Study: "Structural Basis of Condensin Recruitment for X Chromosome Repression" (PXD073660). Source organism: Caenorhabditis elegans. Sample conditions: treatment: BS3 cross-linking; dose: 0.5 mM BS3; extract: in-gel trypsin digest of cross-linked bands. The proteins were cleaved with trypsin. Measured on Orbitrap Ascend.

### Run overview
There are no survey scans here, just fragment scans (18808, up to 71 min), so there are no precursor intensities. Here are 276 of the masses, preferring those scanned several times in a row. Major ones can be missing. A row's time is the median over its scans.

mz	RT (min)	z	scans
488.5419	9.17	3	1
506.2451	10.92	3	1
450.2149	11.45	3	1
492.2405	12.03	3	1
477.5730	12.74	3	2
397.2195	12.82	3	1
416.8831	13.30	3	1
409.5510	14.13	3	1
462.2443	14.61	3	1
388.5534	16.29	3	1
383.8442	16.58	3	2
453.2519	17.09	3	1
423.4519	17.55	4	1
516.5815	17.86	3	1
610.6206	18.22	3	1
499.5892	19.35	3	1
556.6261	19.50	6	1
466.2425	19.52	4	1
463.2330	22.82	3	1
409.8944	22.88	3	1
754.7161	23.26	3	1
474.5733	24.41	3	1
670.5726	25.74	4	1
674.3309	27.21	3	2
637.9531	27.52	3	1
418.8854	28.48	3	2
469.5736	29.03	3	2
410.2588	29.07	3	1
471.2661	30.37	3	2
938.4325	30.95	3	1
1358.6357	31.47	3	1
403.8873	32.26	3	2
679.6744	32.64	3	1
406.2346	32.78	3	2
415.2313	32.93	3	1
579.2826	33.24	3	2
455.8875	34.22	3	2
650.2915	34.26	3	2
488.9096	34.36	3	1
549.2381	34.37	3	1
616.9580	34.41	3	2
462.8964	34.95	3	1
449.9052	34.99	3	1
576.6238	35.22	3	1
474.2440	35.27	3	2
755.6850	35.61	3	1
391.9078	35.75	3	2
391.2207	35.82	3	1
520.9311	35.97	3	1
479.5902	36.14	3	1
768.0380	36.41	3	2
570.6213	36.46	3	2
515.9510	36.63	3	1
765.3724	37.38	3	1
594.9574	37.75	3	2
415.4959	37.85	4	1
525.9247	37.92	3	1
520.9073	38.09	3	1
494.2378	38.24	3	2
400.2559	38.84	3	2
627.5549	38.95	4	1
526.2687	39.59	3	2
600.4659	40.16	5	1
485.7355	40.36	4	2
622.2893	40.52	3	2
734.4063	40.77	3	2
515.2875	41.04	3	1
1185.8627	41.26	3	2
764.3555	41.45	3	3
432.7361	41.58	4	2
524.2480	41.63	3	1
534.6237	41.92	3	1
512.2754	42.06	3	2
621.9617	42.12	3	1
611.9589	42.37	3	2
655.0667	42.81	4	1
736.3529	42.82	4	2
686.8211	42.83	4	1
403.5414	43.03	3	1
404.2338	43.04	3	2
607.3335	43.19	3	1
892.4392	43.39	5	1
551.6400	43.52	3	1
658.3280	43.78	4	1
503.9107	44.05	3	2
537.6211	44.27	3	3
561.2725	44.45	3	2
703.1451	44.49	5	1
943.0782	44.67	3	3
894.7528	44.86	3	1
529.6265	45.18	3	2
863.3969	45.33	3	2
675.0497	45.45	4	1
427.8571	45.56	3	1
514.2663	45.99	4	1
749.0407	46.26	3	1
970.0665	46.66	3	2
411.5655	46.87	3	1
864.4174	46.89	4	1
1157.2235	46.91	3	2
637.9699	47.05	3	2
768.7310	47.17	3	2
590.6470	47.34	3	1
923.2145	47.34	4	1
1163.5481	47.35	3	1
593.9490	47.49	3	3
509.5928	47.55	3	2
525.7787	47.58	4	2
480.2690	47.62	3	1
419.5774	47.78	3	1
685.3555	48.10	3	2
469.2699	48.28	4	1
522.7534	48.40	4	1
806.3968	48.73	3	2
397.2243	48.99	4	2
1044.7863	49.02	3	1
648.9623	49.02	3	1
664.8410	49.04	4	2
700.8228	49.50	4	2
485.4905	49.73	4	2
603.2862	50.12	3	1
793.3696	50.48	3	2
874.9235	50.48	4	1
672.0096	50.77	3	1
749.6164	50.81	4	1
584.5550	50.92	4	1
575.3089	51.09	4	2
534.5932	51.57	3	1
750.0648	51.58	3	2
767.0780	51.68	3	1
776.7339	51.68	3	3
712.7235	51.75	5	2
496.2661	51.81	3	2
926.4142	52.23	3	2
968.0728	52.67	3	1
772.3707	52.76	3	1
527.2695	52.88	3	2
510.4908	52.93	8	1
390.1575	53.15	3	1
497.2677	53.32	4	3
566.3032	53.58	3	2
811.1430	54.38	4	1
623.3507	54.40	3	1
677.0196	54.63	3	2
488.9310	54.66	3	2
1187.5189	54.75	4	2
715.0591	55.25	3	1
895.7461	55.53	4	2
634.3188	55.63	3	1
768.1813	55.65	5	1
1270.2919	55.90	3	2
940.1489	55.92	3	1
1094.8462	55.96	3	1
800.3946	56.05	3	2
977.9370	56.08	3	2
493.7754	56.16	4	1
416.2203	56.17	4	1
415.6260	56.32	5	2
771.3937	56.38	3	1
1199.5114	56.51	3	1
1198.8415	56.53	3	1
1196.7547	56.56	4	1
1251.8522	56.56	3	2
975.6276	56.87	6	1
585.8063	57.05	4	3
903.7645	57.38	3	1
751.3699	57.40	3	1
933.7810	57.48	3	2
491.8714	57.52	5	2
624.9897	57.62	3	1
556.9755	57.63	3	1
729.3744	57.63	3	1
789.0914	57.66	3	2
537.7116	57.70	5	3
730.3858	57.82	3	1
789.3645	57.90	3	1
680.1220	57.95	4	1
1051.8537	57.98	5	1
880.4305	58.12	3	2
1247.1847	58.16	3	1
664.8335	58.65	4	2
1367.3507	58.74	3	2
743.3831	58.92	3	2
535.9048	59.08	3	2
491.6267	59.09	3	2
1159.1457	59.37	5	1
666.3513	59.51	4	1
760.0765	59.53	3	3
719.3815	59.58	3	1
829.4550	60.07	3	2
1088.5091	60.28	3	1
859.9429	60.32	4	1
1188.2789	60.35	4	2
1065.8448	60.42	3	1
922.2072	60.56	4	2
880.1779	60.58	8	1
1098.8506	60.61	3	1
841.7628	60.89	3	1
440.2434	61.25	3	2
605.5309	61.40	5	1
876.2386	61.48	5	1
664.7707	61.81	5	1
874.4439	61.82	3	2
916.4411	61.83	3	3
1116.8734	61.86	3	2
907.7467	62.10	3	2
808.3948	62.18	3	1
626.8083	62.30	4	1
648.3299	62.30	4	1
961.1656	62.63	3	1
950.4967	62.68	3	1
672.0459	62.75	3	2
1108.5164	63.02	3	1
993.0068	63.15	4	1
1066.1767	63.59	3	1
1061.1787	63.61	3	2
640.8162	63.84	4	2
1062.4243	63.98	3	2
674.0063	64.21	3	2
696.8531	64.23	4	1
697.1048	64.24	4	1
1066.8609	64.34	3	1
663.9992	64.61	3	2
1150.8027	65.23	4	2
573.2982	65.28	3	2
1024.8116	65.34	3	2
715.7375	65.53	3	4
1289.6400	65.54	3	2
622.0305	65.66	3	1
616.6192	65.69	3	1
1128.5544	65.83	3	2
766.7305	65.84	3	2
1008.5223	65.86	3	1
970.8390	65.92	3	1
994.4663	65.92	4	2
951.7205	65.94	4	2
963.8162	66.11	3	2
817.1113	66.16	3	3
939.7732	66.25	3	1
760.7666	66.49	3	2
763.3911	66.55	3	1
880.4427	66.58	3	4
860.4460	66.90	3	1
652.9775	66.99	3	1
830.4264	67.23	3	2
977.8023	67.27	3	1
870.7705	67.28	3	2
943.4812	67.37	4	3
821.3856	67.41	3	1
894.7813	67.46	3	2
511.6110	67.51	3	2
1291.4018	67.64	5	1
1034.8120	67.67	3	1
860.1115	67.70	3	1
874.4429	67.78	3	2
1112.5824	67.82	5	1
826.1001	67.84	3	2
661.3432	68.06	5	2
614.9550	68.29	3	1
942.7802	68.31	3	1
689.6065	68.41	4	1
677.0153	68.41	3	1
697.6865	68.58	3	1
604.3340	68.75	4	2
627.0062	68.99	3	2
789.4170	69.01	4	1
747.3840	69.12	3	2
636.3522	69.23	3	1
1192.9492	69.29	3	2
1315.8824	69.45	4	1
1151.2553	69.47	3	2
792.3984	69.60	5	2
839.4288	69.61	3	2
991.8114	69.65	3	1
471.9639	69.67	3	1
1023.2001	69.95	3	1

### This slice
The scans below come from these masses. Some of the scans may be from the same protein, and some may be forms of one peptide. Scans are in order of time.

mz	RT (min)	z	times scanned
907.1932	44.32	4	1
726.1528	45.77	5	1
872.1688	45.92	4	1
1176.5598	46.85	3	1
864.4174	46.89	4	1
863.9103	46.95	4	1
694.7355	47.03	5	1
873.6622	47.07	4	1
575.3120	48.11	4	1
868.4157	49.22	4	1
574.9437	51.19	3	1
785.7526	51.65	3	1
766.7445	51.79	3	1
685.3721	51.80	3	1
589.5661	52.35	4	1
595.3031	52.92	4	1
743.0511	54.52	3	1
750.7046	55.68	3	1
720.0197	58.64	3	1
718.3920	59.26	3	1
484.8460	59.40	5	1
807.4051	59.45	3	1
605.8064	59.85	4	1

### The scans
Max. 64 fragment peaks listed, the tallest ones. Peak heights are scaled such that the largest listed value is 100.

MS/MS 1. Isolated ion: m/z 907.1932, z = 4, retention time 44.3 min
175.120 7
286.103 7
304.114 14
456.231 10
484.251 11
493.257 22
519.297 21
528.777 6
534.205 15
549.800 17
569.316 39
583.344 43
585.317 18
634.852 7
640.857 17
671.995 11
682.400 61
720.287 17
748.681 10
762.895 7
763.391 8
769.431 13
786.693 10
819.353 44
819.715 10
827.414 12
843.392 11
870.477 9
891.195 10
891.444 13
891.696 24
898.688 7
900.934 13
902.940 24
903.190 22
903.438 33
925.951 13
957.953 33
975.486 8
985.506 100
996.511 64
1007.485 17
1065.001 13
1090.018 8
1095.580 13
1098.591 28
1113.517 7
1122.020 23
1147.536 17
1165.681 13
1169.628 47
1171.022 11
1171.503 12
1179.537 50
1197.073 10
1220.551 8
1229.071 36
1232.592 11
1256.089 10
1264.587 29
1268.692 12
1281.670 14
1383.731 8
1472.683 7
Best hit: RNANLISTDIAVDNDVNM(+15.99)EEDDKPGPSRPATVR (99%)
Peak annotations: y1 175.120, y10++ 519.297, y11 1165.681, y11++ 583.344, y12++ 640.857, y14++ 762.895, y15++ 827.414, y16++ 900.934, y17++ 957.953, y18++ 1007.485, y18+++ 671.995, y19++ 1065.001, y20++ 1122.020, y21++ 1179.537, y21+++ 786.693, y22++ 1229.071, y22+++ 819.715, y23++ 1264.587, y23+++ 843.392, y27++ 1472.683, b4 456.231, b5 569.316, b6 682.400, b7 769.431, b8 870.477, b9 985.506, b9++ 493.257, b10 1098.591, b10++ 549.800, b11 1169.628, b11++ 585.317, b12 1268.692, b12++ 634.852, b13 1383.731, y17-CH4SO++ 925.951, y18-CH4SO++ 975.486, y20-CH4SO++ 1090.018, y20-NH3++ 1113.517, y21-CH4SO++ 1147.536, y21-NH3++ 1171.022, y22-CH4SO++ 1197.073, y22-NH3++ 1220.551, y23-CH4SO++ 1232.592, b9-H2O++ 484.251, prec-CH4SO++++ 891.195, prec-NH3++++ 902.940, int(STD-H2O) 286.103, int(STD) 304.114, y14++ isotope 763.391, prec-CH4SO++++ isotope 891.444, prec-CH4SO++++ 2nd isotope 891.696, prec-NH3++++ isotope 903.190, prec-NH3++++ 2nd isotope 903.438

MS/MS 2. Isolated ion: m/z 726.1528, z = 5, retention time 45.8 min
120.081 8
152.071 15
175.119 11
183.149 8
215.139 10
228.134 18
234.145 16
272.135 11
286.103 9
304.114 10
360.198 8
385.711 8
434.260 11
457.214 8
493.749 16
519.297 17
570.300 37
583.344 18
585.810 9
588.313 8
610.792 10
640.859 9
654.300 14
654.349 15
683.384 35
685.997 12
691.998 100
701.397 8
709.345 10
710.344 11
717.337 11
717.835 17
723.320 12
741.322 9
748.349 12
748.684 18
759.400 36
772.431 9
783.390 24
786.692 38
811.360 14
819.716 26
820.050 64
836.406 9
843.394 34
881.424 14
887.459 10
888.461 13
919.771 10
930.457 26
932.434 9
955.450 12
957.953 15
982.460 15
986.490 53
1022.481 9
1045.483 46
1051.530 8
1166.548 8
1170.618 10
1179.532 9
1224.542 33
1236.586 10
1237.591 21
Against scan 1, this peptide measures about 0.98 Da heavier. Recurring here: scan 1's y10++, y11++, y12++, y17++, y21++, y21+++, y22+++ and y23+++. Moved by the same mass, divided by the ion's charge: scan 1's b4 to 457.214, b5 to 570.300, b6 to 683.384, b9 to 986.490, b9++ to 493.749.
Best hit: RN(+0.98)ANLISTDIAVDNDVNM(+15.99)EEDDKPGPSRPATVR (85%) / RNAN(+0.98)LISTDIAVDNDVNM(+15.99)EEDDKPGPSRPATVR (10%)
These differ only in where the modification sits.
Peak annotations for the leading candidate: y1 175.119, y10++ 519.297, y11++ 583.344, y12++ 640.859, y17++ 957.953, y20+++ 748.349, y21++ 1179.532, y21+++ 786.692, y22+++ 819.716, y23+++ 843.394, b2 272.135, b4 457.214, b5 570.300, b6 683.384, b7++ 385.711, b9 986.490, b9++ 493.749, b11 1170.618, b11++ 585.810, int(STD-H2O) 286.103, int(STD) 304.114, y20+++ isotope 748.684, y22+++ isotope 820.050

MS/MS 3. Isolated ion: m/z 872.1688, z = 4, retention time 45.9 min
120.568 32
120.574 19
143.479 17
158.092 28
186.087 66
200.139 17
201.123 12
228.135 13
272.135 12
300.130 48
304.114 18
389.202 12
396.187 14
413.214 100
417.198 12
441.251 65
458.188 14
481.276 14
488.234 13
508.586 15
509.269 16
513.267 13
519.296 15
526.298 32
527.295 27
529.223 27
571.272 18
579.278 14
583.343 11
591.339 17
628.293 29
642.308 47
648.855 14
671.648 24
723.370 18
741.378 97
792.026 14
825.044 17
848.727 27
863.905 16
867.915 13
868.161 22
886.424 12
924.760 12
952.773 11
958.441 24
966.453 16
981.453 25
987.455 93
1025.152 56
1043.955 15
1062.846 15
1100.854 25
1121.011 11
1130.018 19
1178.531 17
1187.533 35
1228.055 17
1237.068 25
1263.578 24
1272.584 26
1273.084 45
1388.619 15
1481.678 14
Best hit: NANLISTDIAVDNDVNM(+15.99)EEDDKP(+15.99)GPSRPATVR (25%)
Peak annotations: y10++ 527.295, y11++ 591.339, y12++ 648.855, y20++ 1130.018, y21++ 1187.533, y21+++ 792.026, y22++ 1237.068, y22+++ 825.044, y23++ 1272.584, y23+++ 848.727, y24+++ 886.424, y25+++ 924.760, y26+++ 958.441, y27+++ 987.455, y28+++ 1025.152, y29+++ 1062.846, y30+++ 1100.854, b2 186.087, b3 300.130, b4 413.214, b5 526.298, y20-H2O++ 1121.011, y21-H2O++ 1178.531, y22-H2O++ 1228.055, y23-H2O++ 1263.578, b4-NH3 396.187, b5-NH3 509.269, a2 158.092, a3 272.135, prec-NH3++++ 867.915, int(NL-CO) 200.139, int(IS) 201.123, int(NL) 228.135, int(STD) 304.114, int(ISTD) 417.198, prec-NH3++++ isotope 868.161, y23++ isotope 1273.084

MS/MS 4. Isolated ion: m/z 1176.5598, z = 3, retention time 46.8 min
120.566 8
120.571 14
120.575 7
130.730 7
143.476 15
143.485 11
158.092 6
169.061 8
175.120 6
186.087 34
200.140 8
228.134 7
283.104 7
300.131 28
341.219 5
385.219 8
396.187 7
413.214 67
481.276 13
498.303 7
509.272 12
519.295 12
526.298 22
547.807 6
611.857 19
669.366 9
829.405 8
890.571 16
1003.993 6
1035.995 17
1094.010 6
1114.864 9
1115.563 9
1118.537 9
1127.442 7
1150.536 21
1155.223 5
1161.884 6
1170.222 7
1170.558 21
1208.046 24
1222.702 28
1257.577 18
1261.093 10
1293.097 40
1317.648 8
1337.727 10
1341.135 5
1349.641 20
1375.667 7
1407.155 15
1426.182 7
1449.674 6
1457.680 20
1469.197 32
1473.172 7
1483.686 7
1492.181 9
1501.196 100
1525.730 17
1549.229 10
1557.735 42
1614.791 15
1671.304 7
Best hit: NANLISTDIAVDNDVNM(+15.99)EEDDK(+58.01)PGPSRPATVR (30%)
Peak annotations: y1 175.120, y10++ 519.295, y19++ 1094.010, y30+++ 1114.864, b2 186.087, b3 300.131, b4 413.214, b5 526.298, b8 829.405, y7-NH3++ 385.219, y24-H2O++ 1341.135, y28-H2O++ 1549.229, b2-NH3 169.061, b3-NH3 283.104, b4-NH3 396.187, b5-NH3 509.272, a2 158.092, a5 498.303, prec-CH4SO+++ 1155.223, prec-H2O+++ 1170.558, int(NLI) 341.219

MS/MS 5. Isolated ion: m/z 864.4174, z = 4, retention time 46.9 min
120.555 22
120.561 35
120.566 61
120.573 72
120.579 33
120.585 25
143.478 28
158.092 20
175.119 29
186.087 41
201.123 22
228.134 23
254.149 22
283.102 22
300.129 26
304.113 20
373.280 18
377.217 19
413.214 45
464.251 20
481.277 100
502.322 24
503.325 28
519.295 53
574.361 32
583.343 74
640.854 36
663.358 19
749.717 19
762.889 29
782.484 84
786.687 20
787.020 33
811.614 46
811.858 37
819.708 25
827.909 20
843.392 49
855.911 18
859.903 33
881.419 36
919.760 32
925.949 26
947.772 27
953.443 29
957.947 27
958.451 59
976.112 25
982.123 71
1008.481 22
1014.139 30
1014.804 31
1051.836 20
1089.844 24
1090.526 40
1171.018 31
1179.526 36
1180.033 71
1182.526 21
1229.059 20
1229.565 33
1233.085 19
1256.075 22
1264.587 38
Best hit: NANLISTDIAVDNDVNMEEDDKPGPSRPATVR as its M+1 isotope (40%) / NANLISTDIAVDNDVN(+0.98)MEEDDKPGPSRPATVR (20%) / NANLISTDIAVDN(+0.98)DVNMEEDDKPGPSRPATVR (20%)
Peak annotations for the leading candidate: y1 175.119, y10++ 519.295, y11++ 583.343, y12++ 640.854, y14++ 762.889, y26+++ 947.772, b2 186.087, b3 300.129, b4 413.214, b3-NH3 283.102, a2 158.092, prec-NH3++++ 859.903

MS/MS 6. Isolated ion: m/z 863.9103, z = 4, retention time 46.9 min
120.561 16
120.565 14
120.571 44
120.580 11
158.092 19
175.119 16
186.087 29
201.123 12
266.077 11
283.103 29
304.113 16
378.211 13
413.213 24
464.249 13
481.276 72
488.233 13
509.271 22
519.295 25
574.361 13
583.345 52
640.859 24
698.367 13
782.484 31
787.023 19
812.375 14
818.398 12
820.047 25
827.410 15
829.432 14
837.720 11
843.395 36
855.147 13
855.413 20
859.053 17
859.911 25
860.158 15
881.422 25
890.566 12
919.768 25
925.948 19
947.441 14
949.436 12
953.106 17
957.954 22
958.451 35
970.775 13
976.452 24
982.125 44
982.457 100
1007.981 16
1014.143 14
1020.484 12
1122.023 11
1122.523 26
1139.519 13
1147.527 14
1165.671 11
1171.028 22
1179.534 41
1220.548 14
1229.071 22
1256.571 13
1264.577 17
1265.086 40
Best hit: unidentified

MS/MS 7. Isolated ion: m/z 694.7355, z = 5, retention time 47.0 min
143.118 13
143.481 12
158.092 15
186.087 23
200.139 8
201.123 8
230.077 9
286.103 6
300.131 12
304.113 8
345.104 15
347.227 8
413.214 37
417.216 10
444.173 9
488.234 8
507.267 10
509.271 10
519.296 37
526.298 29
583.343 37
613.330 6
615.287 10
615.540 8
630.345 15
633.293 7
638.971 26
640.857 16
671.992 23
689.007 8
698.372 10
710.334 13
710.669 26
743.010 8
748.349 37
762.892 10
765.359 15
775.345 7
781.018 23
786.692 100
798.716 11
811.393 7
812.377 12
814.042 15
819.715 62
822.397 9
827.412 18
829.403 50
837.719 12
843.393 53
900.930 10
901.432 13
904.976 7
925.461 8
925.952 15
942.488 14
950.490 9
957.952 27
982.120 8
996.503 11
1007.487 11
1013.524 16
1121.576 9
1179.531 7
Compared with scan 1, this peptide measures about 156.10 Da lighter. Recurring here: that scan's y16++, y17++, y18++, y18+++, y21++, y21+++, y22+++ and y23+++. Moved by the same mass: that scan's b4 to 300.131 (b3 here), b5 to 413.214 (b4 here), b6 to 526.298 (b5 here), b7 to 613.330 (b6 here), b9 to 829.403 (b8 here).
Best hit: NANLISTDIAVDNDVNM(+15.99)EEDDKPGPSRPATVR (99%)
Peak annotations: y10++ 519.296, y11++ 583.343, y12++ 640.857, y13++ 698.372, y14++ 762.892, y15++ 827.412, y16++ 900.930, y17++ 957.952, y17+++ 638.971, y18++ 1007.487, y18+++ 671.992, y19+++ 710.334, y20+++ 748.349, y21++ 1179.531, y21+++ 786.692, y22+++ 819.715, y23+++ 843.393, y27+++ 982.120, b2 186.087, b3 300.131, b4 413.214, b5 526.298, b6 613.330, b8 829.403, b9 942.488, b10 1013.524, y17-CH4SO++ 925.952, b5-NH3 509.271, b8-H2O 811.393, b8-NH3 812.377, b9-NH3 925.461, b10-NH3 996.503, a2 158.092, int(IS) 201.123, int(DN) 230.077, int(STD-H2O) 286.103, int(STD) 304.113, int(DND) 345.104, int(VDND) 444.173, y19+++ isotope 710.669, y16++ isotope 901.432

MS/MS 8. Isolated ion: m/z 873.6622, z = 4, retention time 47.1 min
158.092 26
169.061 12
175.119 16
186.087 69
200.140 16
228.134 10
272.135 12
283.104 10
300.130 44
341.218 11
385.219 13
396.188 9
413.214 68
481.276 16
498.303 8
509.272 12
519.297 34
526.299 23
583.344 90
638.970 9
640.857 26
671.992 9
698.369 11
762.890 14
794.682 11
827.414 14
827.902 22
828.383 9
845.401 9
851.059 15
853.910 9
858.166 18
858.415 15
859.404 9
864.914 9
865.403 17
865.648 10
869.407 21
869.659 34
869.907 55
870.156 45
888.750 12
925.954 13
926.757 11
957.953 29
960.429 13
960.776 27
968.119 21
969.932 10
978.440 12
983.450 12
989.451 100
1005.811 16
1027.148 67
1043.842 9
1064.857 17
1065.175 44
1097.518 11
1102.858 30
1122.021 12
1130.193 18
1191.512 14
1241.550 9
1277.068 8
Relative to scan 7, this peptide measures about 21.98 Da heavier. Shared peaks include that scan's y11++, y12++, y13++, y14++, y15++, y17++, y17+++ and y18+++. Shifted by that mass, divided by the ion's charge: scan 7's y27+++ to 989.451.
Best hit: NANLISTDIAVDNDVNM(+15.99)EEDDKPGPSRPATVR with a sodium ion in place of a proton (+21.982 Da); the site is not settled (90%)
Peak annotations: y1 175.119, y10++ 519.297, y11++ 583.344, y12++ 640.857, y13++ 698.369, y14++ 762.890, y15++ 827.414, y17++ 957.953, y17+++ 638.970, y18+++ 671.992, y20++ 1122.021, y25+++ 926.757, y27+++ 989.451, y28+++ 1027.148, y30+++ 1102.858, b2 186.087, b3 300.130, b4 413.214, b5 526.299, y7-NH3++ 385.219, y17-CH4SO++ 925.954, b2-NH3 169.061, b3-NH3 283.104, b4-NH3 396.188, b5-NH3 509.272, a2 158.092, a3 272.135, a5 498.303, prec-NH3++++ 869.407, int(NL-CO) 200.140, int(NL) 228.134, int(NLI) 341.218, prec-NH3++++ isotope 869.659, prec-NH3++++ 2nd isotope 869.907, prec-NH3++++ 3rd isotope 870.156

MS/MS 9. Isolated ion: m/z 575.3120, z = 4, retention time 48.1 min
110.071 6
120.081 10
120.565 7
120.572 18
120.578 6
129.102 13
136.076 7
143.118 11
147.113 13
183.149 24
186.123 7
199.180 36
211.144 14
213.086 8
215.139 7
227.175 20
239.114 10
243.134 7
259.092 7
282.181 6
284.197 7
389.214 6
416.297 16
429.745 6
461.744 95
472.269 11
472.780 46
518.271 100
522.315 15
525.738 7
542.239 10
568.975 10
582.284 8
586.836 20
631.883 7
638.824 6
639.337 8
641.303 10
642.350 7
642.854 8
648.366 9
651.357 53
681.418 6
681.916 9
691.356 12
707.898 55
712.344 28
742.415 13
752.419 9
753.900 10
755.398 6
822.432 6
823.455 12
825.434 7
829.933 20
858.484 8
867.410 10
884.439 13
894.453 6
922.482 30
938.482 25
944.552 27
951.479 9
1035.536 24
Best hit: ILGLNEDEIEEVPSKTDLRK (99%)
Peak annotations: y1 147.113, y3 416.297, y8 944.552, y8++ 472.780, y9++ 522.315, y10++ 586.836, y11++ 651.357, y12++ 707.898, y12+++ 472.269, y14++ 829.933, y15++ 894.453, y16++ 951.479, y18+++ 691.356, b2 227.175, b3 284.197, b7 755.398, b8 884.439, y1-H2O 129.102, y11-H2O++ 642.350, b8-NH3 867.410, a2 199.180, y11-H2O++ isotope 642.854

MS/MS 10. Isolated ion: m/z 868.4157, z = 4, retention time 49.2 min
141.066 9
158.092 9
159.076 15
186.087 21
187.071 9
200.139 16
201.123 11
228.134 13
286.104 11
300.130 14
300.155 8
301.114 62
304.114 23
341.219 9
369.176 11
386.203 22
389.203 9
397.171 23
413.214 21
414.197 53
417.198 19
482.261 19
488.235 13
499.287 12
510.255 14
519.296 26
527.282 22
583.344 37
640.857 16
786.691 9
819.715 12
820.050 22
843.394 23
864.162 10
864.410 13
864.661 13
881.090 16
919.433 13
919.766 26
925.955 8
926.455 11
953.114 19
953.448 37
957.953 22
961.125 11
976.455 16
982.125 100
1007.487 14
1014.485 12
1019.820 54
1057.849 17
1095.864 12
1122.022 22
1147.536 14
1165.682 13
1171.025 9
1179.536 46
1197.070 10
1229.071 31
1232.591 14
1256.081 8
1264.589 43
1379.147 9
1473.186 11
Relative to scan 7, the neutral mass is about 0.99 Da heavier. Shared peaks include that scan's y12++, y17++, y18++, y21++, y21+++, y22+++, y23+++ and y27+++. Moved by the same mass: scan 7's b4 to 414.197, b5 to 527.282.
Best hit: NAN(+0.98)LISTDIAVDNDVNM(+15.99)EEDDKPGPSRPATVR (70%) / N(+0.98)ANLISTDIAVDNDVNM(+15.99)EEDDKPGPSRPATVR (25%)
These differ only in where the modification sits.
Peak annotations for the leading candidate: y10++ 519.296, y11 1165.682, y11++ 583.344, y12++ 640.857, y17++ 957.953, y18++ 1007.487, y20++ 1122.022, y21++ 1179.536, y21+++ 786.691, y22++ 1229.071, y22+++ 819.715, y23++ 1264.589, y23+++ 843.394, y24+++ 881.090, y25+++ 919.433, y26+++ 953.114, y27+++ 982.125, y28+++ 1019.820, y30+++ 1095.864, b2 186.087, b3 301.114, b4 414.197, b5 527.282, y17-CH4SO++ 925.955, y21-CH4SO++ 1147.536, y21-NH3++ 1171.025, y22-CH4SO++ 1197.070, y23-CH4SO++ 1232.591, y23-NH3++ 1256.081, b4-NH3 397.171, b5-NH3 510.255, b9-NH3 926.455, a2 158.092, a4 386.203, a5 499.287, prec-NH3++++ 864.162, int(AN(+0.98)-CO) 159.076, int(AN(+0.98)) 187.071, int(IS) 201.123, int(STD-H2O) 286.104, int(AN(+0.98)L) 300.155, int(STD) 304.114, int(ISTD) 417.198, y22+++ isotope 820.050, prec-NH3++++ isotope 864.410, prec-NH3++++ 2nd isotope 864.661, y25+++ isotope 919.766, y26+++ isotope 953.448

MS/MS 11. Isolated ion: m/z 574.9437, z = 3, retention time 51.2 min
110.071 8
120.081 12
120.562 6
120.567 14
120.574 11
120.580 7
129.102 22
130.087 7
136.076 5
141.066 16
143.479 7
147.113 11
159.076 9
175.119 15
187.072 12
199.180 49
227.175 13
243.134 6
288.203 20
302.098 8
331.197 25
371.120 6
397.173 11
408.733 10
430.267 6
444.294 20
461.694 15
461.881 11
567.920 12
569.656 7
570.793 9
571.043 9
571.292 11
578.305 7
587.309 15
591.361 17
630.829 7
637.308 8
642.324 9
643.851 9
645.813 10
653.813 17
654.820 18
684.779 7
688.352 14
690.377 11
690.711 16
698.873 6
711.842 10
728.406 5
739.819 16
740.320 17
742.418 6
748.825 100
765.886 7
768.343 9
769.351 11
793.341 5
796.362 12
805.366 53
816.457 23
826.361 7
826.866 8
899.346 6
Best hit: ILGLNEDEIEEVPSK + a potassium ion in place of a proton (+37.956 Da) (site open) (90%)
Peak annotations: y1 147.113, y3 331.197, y4 430.267, y6 688.352, y13++ 748.825, y14++ 805.366, b2 227.175, b7 793.341, y1-H2O 129.102, y1-NH3 130.087, y13-H2O++ 739.819, y13-NH3++ 740.320, y14-H2O++ 796.362, a2 199.180

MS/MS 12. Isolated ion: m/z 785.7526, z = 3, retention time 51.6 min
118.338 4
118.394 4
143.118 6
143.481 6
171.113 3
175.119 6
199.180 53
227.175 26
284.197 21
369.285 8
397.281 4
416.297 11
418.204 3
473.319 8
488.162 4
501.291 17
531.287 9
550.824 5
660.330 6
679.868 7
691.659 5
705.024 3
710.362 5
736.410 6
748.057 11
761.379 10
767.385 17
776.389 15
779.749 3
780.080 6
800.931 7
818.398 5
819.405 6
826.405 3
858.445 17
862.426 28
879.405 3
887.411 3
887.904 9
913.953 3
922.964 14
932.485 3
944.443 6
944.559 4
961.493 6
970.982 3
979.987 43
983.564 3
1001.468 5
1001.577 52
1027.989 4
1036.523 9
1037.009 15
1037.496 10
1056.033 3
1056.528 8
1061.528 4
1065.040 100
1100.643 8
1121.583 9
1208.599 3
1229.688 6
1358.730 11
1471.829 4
Best hit: ILGLNEDEIEEVPSK(+57.02)TDLRK (45%) / ILGLNEDEIEEVPSKTD(+57.02)LRK (20%)
These differ only in where the modification sits.
Peak annotations for the leading candidate: y3 416.297, y8 1001.577, y8++ 501.291, y9 1100.643, y9++ 550.824, y10 1229.688, y11 1358.730, y11++ 679.868, y12++ 736.410, y13++ 800.931, y14++ 858.445, y15++ 922.964, y16++ 979.987, y17++ 1036.523, y18++ 1065.040, y18+++ 710.362, y19++ 1121.583, y19+++ 748.057, b2 227.175, b3 284.197, b4 397.281, y8-H2O 983.564, y15-H2O++ 913.953, y16-H2O++ 970.982, y18-H2O++ 1056.033, y18-NH3++ 1056.528, a2 199.180, a4 369.285, prec-H2O+++ 779.749, prec-NH3+++ 780.080, int(LG-CO) 143.118, int(LG) 171.113, int(NEDE) 488.162

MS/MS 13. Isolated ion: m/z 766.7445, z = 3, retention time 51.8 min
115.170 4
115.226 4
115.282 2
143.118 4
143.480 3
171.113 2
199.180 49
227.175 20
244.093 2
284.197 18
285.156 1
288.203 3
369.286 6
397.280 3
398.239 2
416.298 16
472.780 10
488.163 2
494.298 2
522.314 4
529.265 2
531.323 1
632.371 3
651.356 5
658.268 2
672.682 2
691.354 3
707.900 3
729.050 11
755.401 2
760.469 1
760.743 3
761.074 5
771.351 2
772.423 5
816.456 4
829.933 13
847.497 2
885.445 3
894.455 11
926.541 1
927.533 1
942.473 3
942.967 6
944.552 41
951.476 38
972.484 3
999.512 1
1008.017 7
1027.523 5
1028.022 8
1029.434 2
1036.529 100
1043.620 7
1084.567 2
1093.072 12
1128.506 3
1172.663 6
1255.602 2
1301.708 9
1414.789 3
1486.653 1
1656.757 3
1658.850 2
The same neutral mass as scan 9, at another charge, but 4 min later. Recurring here: scan 9's y8++, y9++, y11++, y12++, y14++, y15++, y16++ and y18+++.
Best hit: ILGLNEDEIEEVPSKTDLRK (99%)
Peak annotations: y3 416.298, y4 531.323, y5 632.371, y6 760.469, y7 847.497, y8 944.552, y8++ 472.780, y9 1043.620, y9++ 522.314, y10 1172.663, y11 1301.708, y11++ 651.356, y12 1414.789, y12++ 707.900, y13++ 772.423, y14 1658.850, y14++ 829.933, y15++ 894.455, y16++ 951.476, y17++ 1008.017, y18++ 1036.529, y18+++ 691.354, y19++ 1093.072, y19+++ 729.050, b2 227.175, b3 284.197, b4 397.280, b7 755.401, b11 1255.602, y8-H2O 926.541, y8-NH3 927.533, y15-H2O++ 885.445, y16-H2O++ 942.473, y16-NH3++ 942.967, y17-NH3++ 999.512, y18-H2O++ 1027.523, y18-NH3++ 1028.022, y19-NH3++ 1084.567, b5-NH3 494.298, a2 199.180, a4 369.286, prec-H2O+++ 760.743, prec-NH3+++ 761.074, int(LG-CO) 143.118, int(LG) 171.113, int(NE) 244.093, int(GLN) 285.156, int(LGLN) 398.239, int(NEDE) 488.163, int(PSKTD) 529.265

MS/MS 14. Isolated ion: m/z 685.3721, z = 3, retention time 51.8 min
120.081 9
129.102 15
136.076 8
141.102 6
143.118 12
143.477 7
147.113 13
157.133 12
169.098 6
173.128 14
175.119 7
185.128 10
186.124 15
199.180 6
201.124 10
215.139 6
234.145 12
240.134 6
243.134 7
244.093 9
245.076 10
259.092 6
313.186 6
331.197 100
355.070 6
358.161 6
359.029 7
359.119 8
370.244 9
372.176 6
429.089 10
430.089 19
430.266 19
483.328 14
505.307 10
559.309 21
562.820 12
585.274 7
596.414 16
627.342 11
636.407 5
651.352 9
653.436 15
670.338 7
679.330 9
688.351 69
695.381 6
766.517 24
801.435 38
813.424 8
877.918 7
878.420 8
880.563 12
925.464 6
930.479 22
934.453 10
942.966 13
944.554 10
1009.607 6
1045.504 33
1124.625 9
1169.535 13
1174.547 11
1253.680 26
Against scan 11, the neutral mass is about 331.29 Da heavier. Shared peaks include scan 11's y1, y3, y4 and y6. Moved by the same mass: scan 11's b7 to 1124.625 (b10 here).
Best hit: IAK(+57.02)ILGLNEDEIEEVPSK (60%) / (+57.02)-IAKILGLNEDEIEEVPSK (15%)
These differ only in where the modification sits.
Peak annotations for the leading candidate: y1 147.113, y2 234.145, y3 331.197, y4 430.266, y5 559.309, y6 688.351, y7 801.435, y8 930.479, y9 1045.504, y10 1174.547, b2 185.128, b3 370.244, b4 483.328, b5 596.414, b6 653.436, b7 766.517, b8 880.563, b9 1009.607, b9++ 505.307, b10 1124.625, b10++ 562.820, b11 1253.680, b11++ 627.342, y1-H2O 129.102, y3-H2O 313.186, y6-H2O 670.338, b6-NH3 636.407, a2 157.133, int(EI-CO) 215.139, int(EI) 243.134, int(NE) 244.093, int(ED) 245.076, int(EE) 259.092, int(DEI) 358.161, int(NED) 359.119, int(EIE) 372.176

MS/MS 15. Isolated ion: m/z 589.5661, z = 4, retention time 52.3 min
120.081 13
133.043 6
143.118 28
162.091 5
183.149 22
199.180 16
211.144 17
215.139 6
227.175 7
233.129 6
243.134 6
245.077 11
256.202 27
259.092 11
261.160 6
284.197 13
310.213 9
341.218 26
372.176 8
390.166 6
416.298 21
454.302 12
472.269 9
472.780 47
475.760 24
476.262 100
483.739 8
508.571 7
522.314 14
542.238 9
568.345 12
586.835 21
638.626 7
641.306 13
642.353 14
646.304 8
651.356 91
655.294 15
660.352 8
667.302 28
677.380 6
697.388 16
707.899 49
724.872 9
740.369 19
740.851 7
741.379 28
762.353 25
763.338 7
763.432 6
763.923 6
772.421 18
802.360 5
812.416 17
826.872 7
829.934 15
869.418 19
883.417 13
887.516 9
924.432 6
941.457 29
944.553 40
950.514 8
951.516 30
Against scan 9, this peptide measures about 57.02 Da heavier. Recurring here: that scan's y8, y8++, y9++, y10++, y11++, y12++, y12+++ and y14++. Moved by the same mass: that scan's b2 to 284.197, b3 to 341.218, b7 to 812.416, b8 to 941.457.
Best hit: (+57.02)-ILGLNEDEIEEVPSKTDLRK (70%)
Peak annotations: y3 416.298, y8 944.553, y8++ 472.780, y9++ 522.314, y10++ 586.835, y11++ 651.356, y12++ 707.899, y12+++ 472.269, y13++ 772.421, y14++ 829.934, b2 284.197, b3 341.218, b4 454.302, b5 568.345, b6 697.388, b7 812.416, b8 941.457, y11-H2O++ 642.353, b8-NH3 924.432, a1 143.118, a2 256.202, int(EI-CO) 215.139, int(EI) 243.134, int(ED) 245.077, int(EE) 259.092, int(EIE) 372.176

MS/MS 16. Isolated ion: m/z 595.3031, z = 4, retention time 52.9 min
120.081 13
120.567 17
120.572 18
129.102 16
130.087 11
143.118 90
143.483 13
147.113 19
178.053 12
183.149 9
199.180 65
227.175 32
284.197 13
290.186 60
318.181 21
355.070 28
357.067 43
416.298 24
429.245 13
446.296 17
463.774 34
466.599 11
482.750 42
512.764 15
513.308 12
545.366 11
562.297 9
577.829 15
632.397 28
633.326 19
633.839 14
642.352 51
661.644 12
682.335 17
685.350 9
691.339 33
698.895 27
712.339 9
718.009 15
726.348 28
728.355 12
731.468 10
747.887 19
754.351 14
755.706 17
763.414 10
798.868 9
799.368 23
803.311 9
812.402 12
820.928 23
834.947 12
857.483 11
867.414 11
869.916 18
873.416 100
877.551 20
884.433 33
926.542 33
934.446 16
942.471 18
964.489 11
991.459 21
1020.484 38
Against scan 9, this peptide measures about 79.96 Da heavier. Recurring here: that scan's b2, b3, b8, y1 and y3. Moved by the same mass, divided by the ion's charge: scan 9's y8++ to 512.764, y9++ to 562.297, y11++ to 691.339, y12++ to 747.887, y14++ to 869.916.
Best hit: ILGLNEDEIEEVPSKT(+79.97)DLRK (80%) / ILGLNEDEIEEVPS(+79.97)KTDLRK (20%)
These differ only in where the modification sits.
Peak annotations for the leading candidate: y1 147.113, y3 416.298, y5 712.339, y8++ 512.764, y9++ 562.297, y11++ 691.339, y12++ 747.887, y13++ 812.402, y14++ 869.916, y15++ 934.446, y16++ 991.459, y18+++ 718.009, y19+++ 755.706, b2 227.175, b3 284.197, b8 884.433, y1-H2O 129.102, y1-NH3 130.087, y8-H3PO4 926.542, y8-H3PO4++ 463.774, y10-H3PO4++ 577.829, y11-H3PO4++ 642.352, y11-H2O++ 682.335, y12-H3PO4++ 698.895, y13-H3PO4++ 763.414, y14-H3PO4++ 820.928, y16-H3PO4++ 942.471, b8-NH3 867.414, a2 199.180

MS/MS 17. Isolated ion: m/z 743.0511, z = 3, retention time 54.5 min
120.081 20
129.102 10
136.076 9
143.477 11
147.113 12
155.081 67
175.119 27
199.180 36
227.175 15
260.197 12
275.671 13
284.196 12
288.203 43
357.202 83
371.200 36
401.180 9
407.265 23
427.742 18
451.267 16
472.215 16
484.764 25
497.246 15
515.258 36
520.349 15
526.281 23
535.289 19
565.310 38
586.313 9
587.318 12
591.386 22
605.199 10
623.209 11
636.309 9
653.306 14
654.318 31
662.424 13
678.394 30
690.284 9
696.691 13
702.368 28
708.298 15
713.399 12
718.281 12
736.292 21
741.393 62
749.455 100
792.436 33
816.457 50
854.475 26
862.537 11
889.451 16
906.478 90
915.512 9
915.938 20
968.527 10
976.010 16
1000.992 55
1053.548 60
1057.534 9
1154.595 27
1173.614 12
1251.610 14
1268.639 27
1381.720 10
Best hit: ILGLNED(+57.02)EIEEVPSKTDLR (25%) / ILGLNE(+57.02)DEIEEVPSKTDLR (25%) / ILGLNEDE(+57.02)IEEVPSKTDLR (25%)
These differ only in where the modification sits.
Peak annotations for the leading candidate: y1 175.119, y2 288.203, y7 816.457, y10 1173.614, y15++ 915.938, y17++ 1000.992, y18++ 1057.534, b2 227.175, b3 284.196, a2 199.180

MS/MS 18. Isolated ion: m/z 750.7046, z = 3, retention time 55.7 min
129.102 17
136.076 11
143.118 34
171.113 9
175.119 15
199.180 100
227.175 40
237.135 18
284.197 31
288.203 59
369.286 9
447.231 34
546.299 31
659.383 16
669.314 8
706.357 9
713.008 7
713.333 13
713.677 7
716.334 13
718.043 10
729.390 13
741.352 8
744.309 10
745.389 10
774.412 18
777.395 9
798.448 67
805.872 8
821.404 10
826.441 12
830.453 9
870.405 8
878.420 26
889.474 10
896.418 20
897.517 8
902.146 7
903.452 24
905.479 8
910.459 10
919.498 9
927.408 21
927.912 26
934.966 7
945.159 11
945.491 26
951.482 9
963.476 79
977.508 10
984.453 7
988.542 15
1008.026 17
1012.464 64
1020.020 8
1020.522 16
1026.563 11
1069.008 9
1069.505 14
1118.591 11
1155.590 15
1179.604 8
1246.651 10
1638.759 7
Compared with scan 13, the neutral mass is about 48.12 Da lighter. The peaks in common include that scan's b2 and b3. Moved by the same mass, divided by the ion's charge: that scan's y8 to 896.418 (y7 here), y14++ to 805.872 (y13++ here), y16++ to 927.408 (y15++ here), y18++ to 1012.464 (y17++ here), y19++ to 1069.008 (y18++ here).
Best hit: ILGLNEDEIEEVPS(+79.97)KTDLR (55%) / ILGLNEDEIEEVPSKT(+79.97)DLR (40%)
These differ only in where the modification sits.
Peak annotations for the leading candidate: y1 175.119, y2 288.203, y7 896.418, y13++ 805.872, y15++ 927.408, y17++ 1012.464, y18++ 1069.008, y18+++ 713.008, b2 227.175, b3 284.197, y7-H3PO4 798.448, y7-H2O 878.420, y8-H3PO4 897.517, y9-H3PO4 1026.563, y10-H3PO4 1155.590, y14-H3PO4++ 821.404, y16-H3PO4++ 934.966, y17-H3PO4++ 963.476, y18-H3PO4++ 1020.020, a2 199.180, prec-H3PO4+++ 718.043, int(LG-CO) 143.118, int(LG) 171.113, y15++ isotope 927.912, y18-H3PO4++ isotope 1020.522, y18++ isotope 1069.505

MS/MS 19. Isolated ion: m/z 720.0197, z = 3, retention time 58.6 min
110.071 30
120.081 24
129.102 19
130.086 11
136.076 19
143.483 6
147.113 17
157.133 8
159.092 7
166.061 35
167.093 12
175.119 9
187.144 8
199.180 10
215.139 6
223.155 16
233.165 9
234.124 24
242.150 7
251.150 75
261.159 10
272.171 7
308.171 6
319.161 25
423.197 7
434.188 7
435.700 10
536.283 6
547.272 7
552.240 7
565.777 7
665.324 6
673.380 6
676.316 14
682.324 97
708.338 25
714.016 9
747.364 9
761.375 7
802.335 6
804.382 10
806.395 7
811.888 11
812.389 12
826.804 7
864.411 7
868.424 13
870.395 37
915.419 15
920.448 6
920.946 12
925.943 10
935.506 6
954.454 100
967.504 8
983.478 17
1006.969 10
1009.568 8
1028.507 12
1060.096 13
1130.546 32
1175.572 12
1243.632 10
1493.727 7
Best hit: IHGDLESYIFLH(+57.02)ELDGDK (90%)
Peak annotations: y1 147.113, y3 319.161, y4 434.188, y5 547.272, y6 676.316, y7 870.395, y7++ 435.700, y8 983.478, y9 1130.546, y9++ 565.777, y10 1243.632, y12 1493.727, y12++ 747.364, y13++ 811.888, y14++ 868.424, y15++ 925.943, y16++ 954.454, y17+++ 682.324, b2 251.150, b3 308.171, b4 423.197, b5 536.283, b6 665.324, b8 915.419, b9 1028.507, b10 1175.572, b13++ 806.395, b15++ 920.448, y1-H2O 129.102, y1-NH3 130.086, a2 223.155, prec-H2O+++ 714.016, int(IF-CO) 233.165, int(IF) 261.159, int(H(+57.02)ELD) 552.240, immonium H 110.071, immonium F 120.081, immonium Y 136.076, y13++ isotope 812.389, b15++ isotope 920.946

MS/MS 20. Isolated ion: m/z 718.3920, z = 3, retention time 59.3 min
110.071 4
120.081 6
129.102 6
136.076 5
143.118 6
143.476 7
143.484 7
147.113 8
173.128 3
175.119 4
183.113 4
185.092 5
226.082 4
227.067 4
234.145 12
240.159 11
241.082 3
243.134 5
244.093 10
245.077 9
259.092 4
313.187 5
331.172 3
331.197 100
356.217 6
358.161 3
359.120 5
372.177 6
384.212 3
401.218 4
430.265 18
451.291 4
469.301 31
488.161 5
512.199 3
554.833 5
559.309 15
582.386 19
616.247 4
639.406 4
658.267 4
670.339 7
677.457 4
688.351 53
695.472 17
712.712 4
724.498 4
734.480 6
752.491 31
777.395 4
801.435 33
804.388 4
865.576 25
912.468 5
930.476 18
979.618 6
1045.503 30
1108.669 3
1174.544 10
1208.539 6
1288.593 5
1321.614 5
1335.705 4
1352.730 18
Against scan 11, the neutral mass is about 430.34 Da heavier. Shared peaks include that scan's y1, y3, y4 and y6.
Best hit: KIAK(+27.99)ILGLNEDEIEEVPSK (85%)
Peak annotations: y1 147.113, y2 234.145, y3 331.197, y4 430.265, y5 559.309, y6 688.351, y7 801.435, y7++ 401.218, y8 930.476, y9 1045.503, y10 1174.544, y11 1288.593, b5 582.386, b6 695.472, b7 752.491, b8 865.576, b9 979.618, b10 1108.669, b10++ 554.833, b12 1352.730, y1-H2O 129.102, y3-H2O 313.187, y6-H2O 670.339, y8-H2O 912.468, y14-H2O++ 777.395, b7-H2O 734.480, b12-NH3 1335.705, prec-NH3+++ 712.712, int(PS) 185.092, int(NE-H2O) 226.082, int(ED-H2O) 227.067, int(EE-H2O) 241.082, int(EI) 243.134, int(NE) 244.093, int(ED) 245.077, int(EE) 259.092, int(DEI) 358.161, int(NED) 359.120, int(EIE) 372.177, int(NEDE) 488.161

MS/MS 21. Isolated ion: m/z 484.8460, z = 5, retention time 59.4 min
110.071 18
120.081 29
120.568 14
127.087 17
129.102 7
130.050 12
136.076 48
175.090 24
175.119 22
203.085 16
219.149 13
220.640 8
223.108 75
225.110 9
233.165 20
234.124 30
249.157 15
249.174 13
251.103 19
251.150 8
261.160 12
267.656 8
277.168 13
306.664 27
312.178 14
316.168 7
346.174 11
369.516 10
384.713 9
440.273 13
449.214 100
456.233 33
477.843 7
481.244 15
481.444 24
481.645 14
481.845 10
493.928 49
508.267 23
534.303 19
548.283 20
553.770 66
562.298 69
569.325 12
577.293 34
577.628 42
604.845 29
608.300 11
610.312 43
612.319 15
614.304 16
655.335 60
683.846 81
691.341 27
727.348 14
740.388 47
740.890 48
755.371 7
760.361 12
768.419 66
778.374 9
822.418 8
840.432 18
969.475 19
Best hit: (+26.02)-IHGDLESYIFLHELDGDKHR (45%)
Peak annotations: y1 175.119, y2 312.178, y3 440.273, y3++ 220.640, y5 612.319, y5++ 306.664, y6 727.348, y7 840.432, y8 969.475, y9++ 553.770, y9+++ 369.516, y10++ 610.312, y11++ 683.846, y11+++ 456.233, y12++ 740.388, y12+++ 493.928, y13+++ 548.283, y14+++ 577.293, b2 277.168, b4 449.214, b4++ 225.110, b5 562.298, b6 691.341, b6++ 346.174, b7 778.374, y7-H2O 822.418, b7-H2O 760.361, a2 249.174, a5 534.303, prec-H2O^5 481.244, prec-NH3^5 481.444, int(SY-CO) 223.108, int(IF-CO) 233.165, int(SY) 251.103, int(LH) 251.150, int(IF) 261.160, immonium H 110.071, immonium F 120.081, immonium Y 136.076, prec-NH3^5 isotope 481.645, prec-NH3^5 2nd isotope 481.845, y14+++ isotope 577.628, y12++ isotope 740.890

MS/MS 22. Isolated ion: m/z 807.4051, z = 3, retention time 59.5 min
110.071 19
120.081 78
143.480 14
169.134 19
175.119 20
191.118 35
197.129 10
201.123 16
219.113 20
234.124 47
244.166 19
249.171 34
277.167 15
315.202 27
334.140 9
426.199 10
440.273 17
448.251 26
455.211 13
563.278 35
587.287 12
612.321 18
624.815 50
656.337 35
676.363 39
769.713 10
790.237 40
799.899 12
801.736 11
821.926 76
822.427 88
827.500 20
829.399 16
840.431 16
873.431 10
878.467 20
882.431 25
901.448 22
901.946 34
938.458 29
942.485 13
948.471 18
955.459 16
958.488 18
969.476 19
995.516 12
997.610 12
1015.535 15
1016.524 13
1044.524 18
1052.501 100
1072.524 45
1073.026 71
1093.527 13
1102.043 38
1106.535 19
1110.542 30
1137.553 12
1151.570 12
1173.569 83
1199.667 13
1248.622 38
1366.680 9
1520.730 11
Best hit: (+26.02)-IHGDLESYIFLHELDGDKHR (35%)
Peak annotations: y1 175.119, y3 440.273, y5 612.321, y7 840.431, y8 969.476, y9 1106.535, y11 1366.680, y13++ 821.926, y18++ 1072.524, b2 277.167, y7-H2O 822.427, a2 249.171, prec-NH3+++ 801.736, immonium H 110.071, immonium F 120.081, y18++ isotope 1073.026

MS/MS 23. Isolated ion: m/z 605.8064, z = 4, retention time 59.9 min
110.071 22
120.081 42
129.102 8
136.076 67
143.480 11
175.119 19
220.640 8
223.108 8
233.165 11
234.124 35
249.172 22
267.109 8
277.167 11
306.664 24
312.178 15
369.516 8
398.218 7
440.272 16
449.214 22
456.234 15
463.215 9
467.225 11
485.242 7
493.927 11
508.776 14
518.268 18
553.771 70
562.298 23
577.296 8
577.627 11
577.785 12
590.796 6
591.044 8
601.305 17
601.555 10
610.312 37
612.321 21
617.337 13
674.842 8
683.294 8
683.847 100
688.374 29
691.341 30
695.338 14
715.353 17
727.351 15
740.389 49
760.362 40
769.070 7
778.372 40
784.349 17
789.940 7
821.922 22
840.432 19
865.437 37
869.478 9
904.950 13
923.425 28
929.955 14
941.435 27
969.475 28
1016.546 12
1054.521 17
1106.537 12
Best hit: (+26.02)-IHGDLESYIFLHELDGDKHR (45%)
Peak annotations: y1 175.119, y2 312.178, y3 440.272, y3++ 220.640, y5 612.321, y5++ 306.664, y6 727.351, y7 840.432, y8 969.475, y8++ 485.242, y9 1106.537, y9++ 553.771, y9+++ 369.516, y10++ 610.312, y11++ 683.847, y11+++ 456.234, y12++ 740.389, y12+++ 493.927, y13++ 821.922, y14++ 865.437, y14+++ 577.296, y15++ 929.955, y18+++ 715.353, b2 277.167, b4 449.214, b5 562.298, b6 691.341, b7 778.372, b8 941.435, b9 1054.521, b15++ 904.950, y11-H2O++ 674.842, b7-H2O 760.362, b8-H2O 923.425, a2 249.172, prec-NH3++++ 601.555, int(HE) 267.109, int(FLH) 398.218, immonium H 110.071, immonium F 120.081, immonium Y 136.076, y14+++ isotope 577.627

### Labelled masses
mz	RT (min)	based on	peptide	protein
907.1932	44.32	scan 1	RNANLISTDIAVDNDVNM(+15.99)EEDDKPGPSRPATVR	capg-1
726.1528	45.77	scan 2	RN(+0.98)ANLISTDIAVDNDVNM(+15.99)EEDDKPGPSRPATVR (site uncertain)	capg-1
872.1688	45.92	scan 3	NANLISTDIAVDNDVNM(+15.99)EEDDKP(+15.99)GPSRPATVR (only a guess)	capg-1, if the peptide is right
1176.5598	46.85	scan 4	NANLISTDIAVDNDVNM(+15.99)EEDDK(+58.01)PGPSRPATVR (only a guess)	capg-1, if the peptide is right
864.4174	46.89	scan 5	NANLISTDIAVDNDVNMEEDDKPGPSRPATVR as its M+1 isotope (only a guess)	capg-1, if the peptide is right
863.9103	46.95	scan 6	unknown	-
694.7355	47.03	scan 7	NANLISTDIAVDNDVNM(+15.99)EEDDKPGPSRPATVR	capg-1
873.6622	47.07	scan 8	NANLISTDIAVDNDVNM(+15.99)EEDDKPGPSRPATVR plus a sodium ion in place of a proton (+21.982 Da), site not determined	capg-1
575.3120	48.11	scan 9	ILGLNEDEIEEVPSKTDLRK	capg-1
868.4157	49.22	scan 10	NAN(+0.98)LISTDIAVDNDVNM(+15.99)EEDDKPGPSRPATVR (site uncertain)	capg-1
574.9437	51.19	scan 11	ILGLNEDEIEEVPSK with a potassium ion in place of a proton (+37.956 Da); the site is not settled	capg-1
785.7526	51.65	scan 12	ILGLNEDEIEEVPSK(+57.02)TDLRK (only a guess)	capg-1, if the peptide is right
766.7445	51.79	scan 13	ILGLNEDEIEEVPSKTDLRK	capg-1
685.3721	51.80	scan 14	IAK(+57.02)ILGLNEDEIEEVPSK (uncertain)	capg-1, if the peptide is right
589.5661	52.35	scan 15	(+57.02)-ILGLNEDEIEEVPSKTDLRK (uncertain)	capg-1, if the peptide is right
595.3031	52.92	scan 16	ILGLNEDEIEEVPSKT(+79.97)DLRK (site uncertain)	capg-1
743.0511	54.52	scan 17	ILGLNED(+57.02)EIEEVPSKTDLR (only a guess)	capg-1, if the peptide is right
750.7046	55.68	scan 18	ILGLNEDEIEEVPS(+79.97)KTDLR (site uncertain)	capg-1
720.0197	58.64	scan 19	IHGDLESYIFLH(+57.02)ELDGDK	capg-1
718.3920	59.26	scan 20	KIAK(+27.99)ILGLNEDEIEEVPSK	capg-1
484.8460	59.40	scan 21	(+26.02)-IHGDLESYIFLHELDGDKHR (only a guess)	capg-1, if the peptide is right
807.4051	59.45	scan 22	(+26.02)-IHGDLESYIFLHELDGDKHR (only a guess)	capg-1, if the peptide is right
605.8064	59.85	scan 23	(+26.02)-IHGDLESYIFLHELDGDKHR (only a guess)	capg-1, if the peptide is right

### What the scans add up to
- Scans 1, 2, 7, 8, 9, 10, 11, 13, 16, 18, 19 and 20: 7 peptides of Condensin complex subunit capg-1 (capg-1, G5EFJ4). These scans cover residues 992-1009, 1021-1044 and 1054-1086 of its 1153 residues. Scans 3, 4, 5, 12, 14, 15, 17, 21, 22 and 23 may belong here too.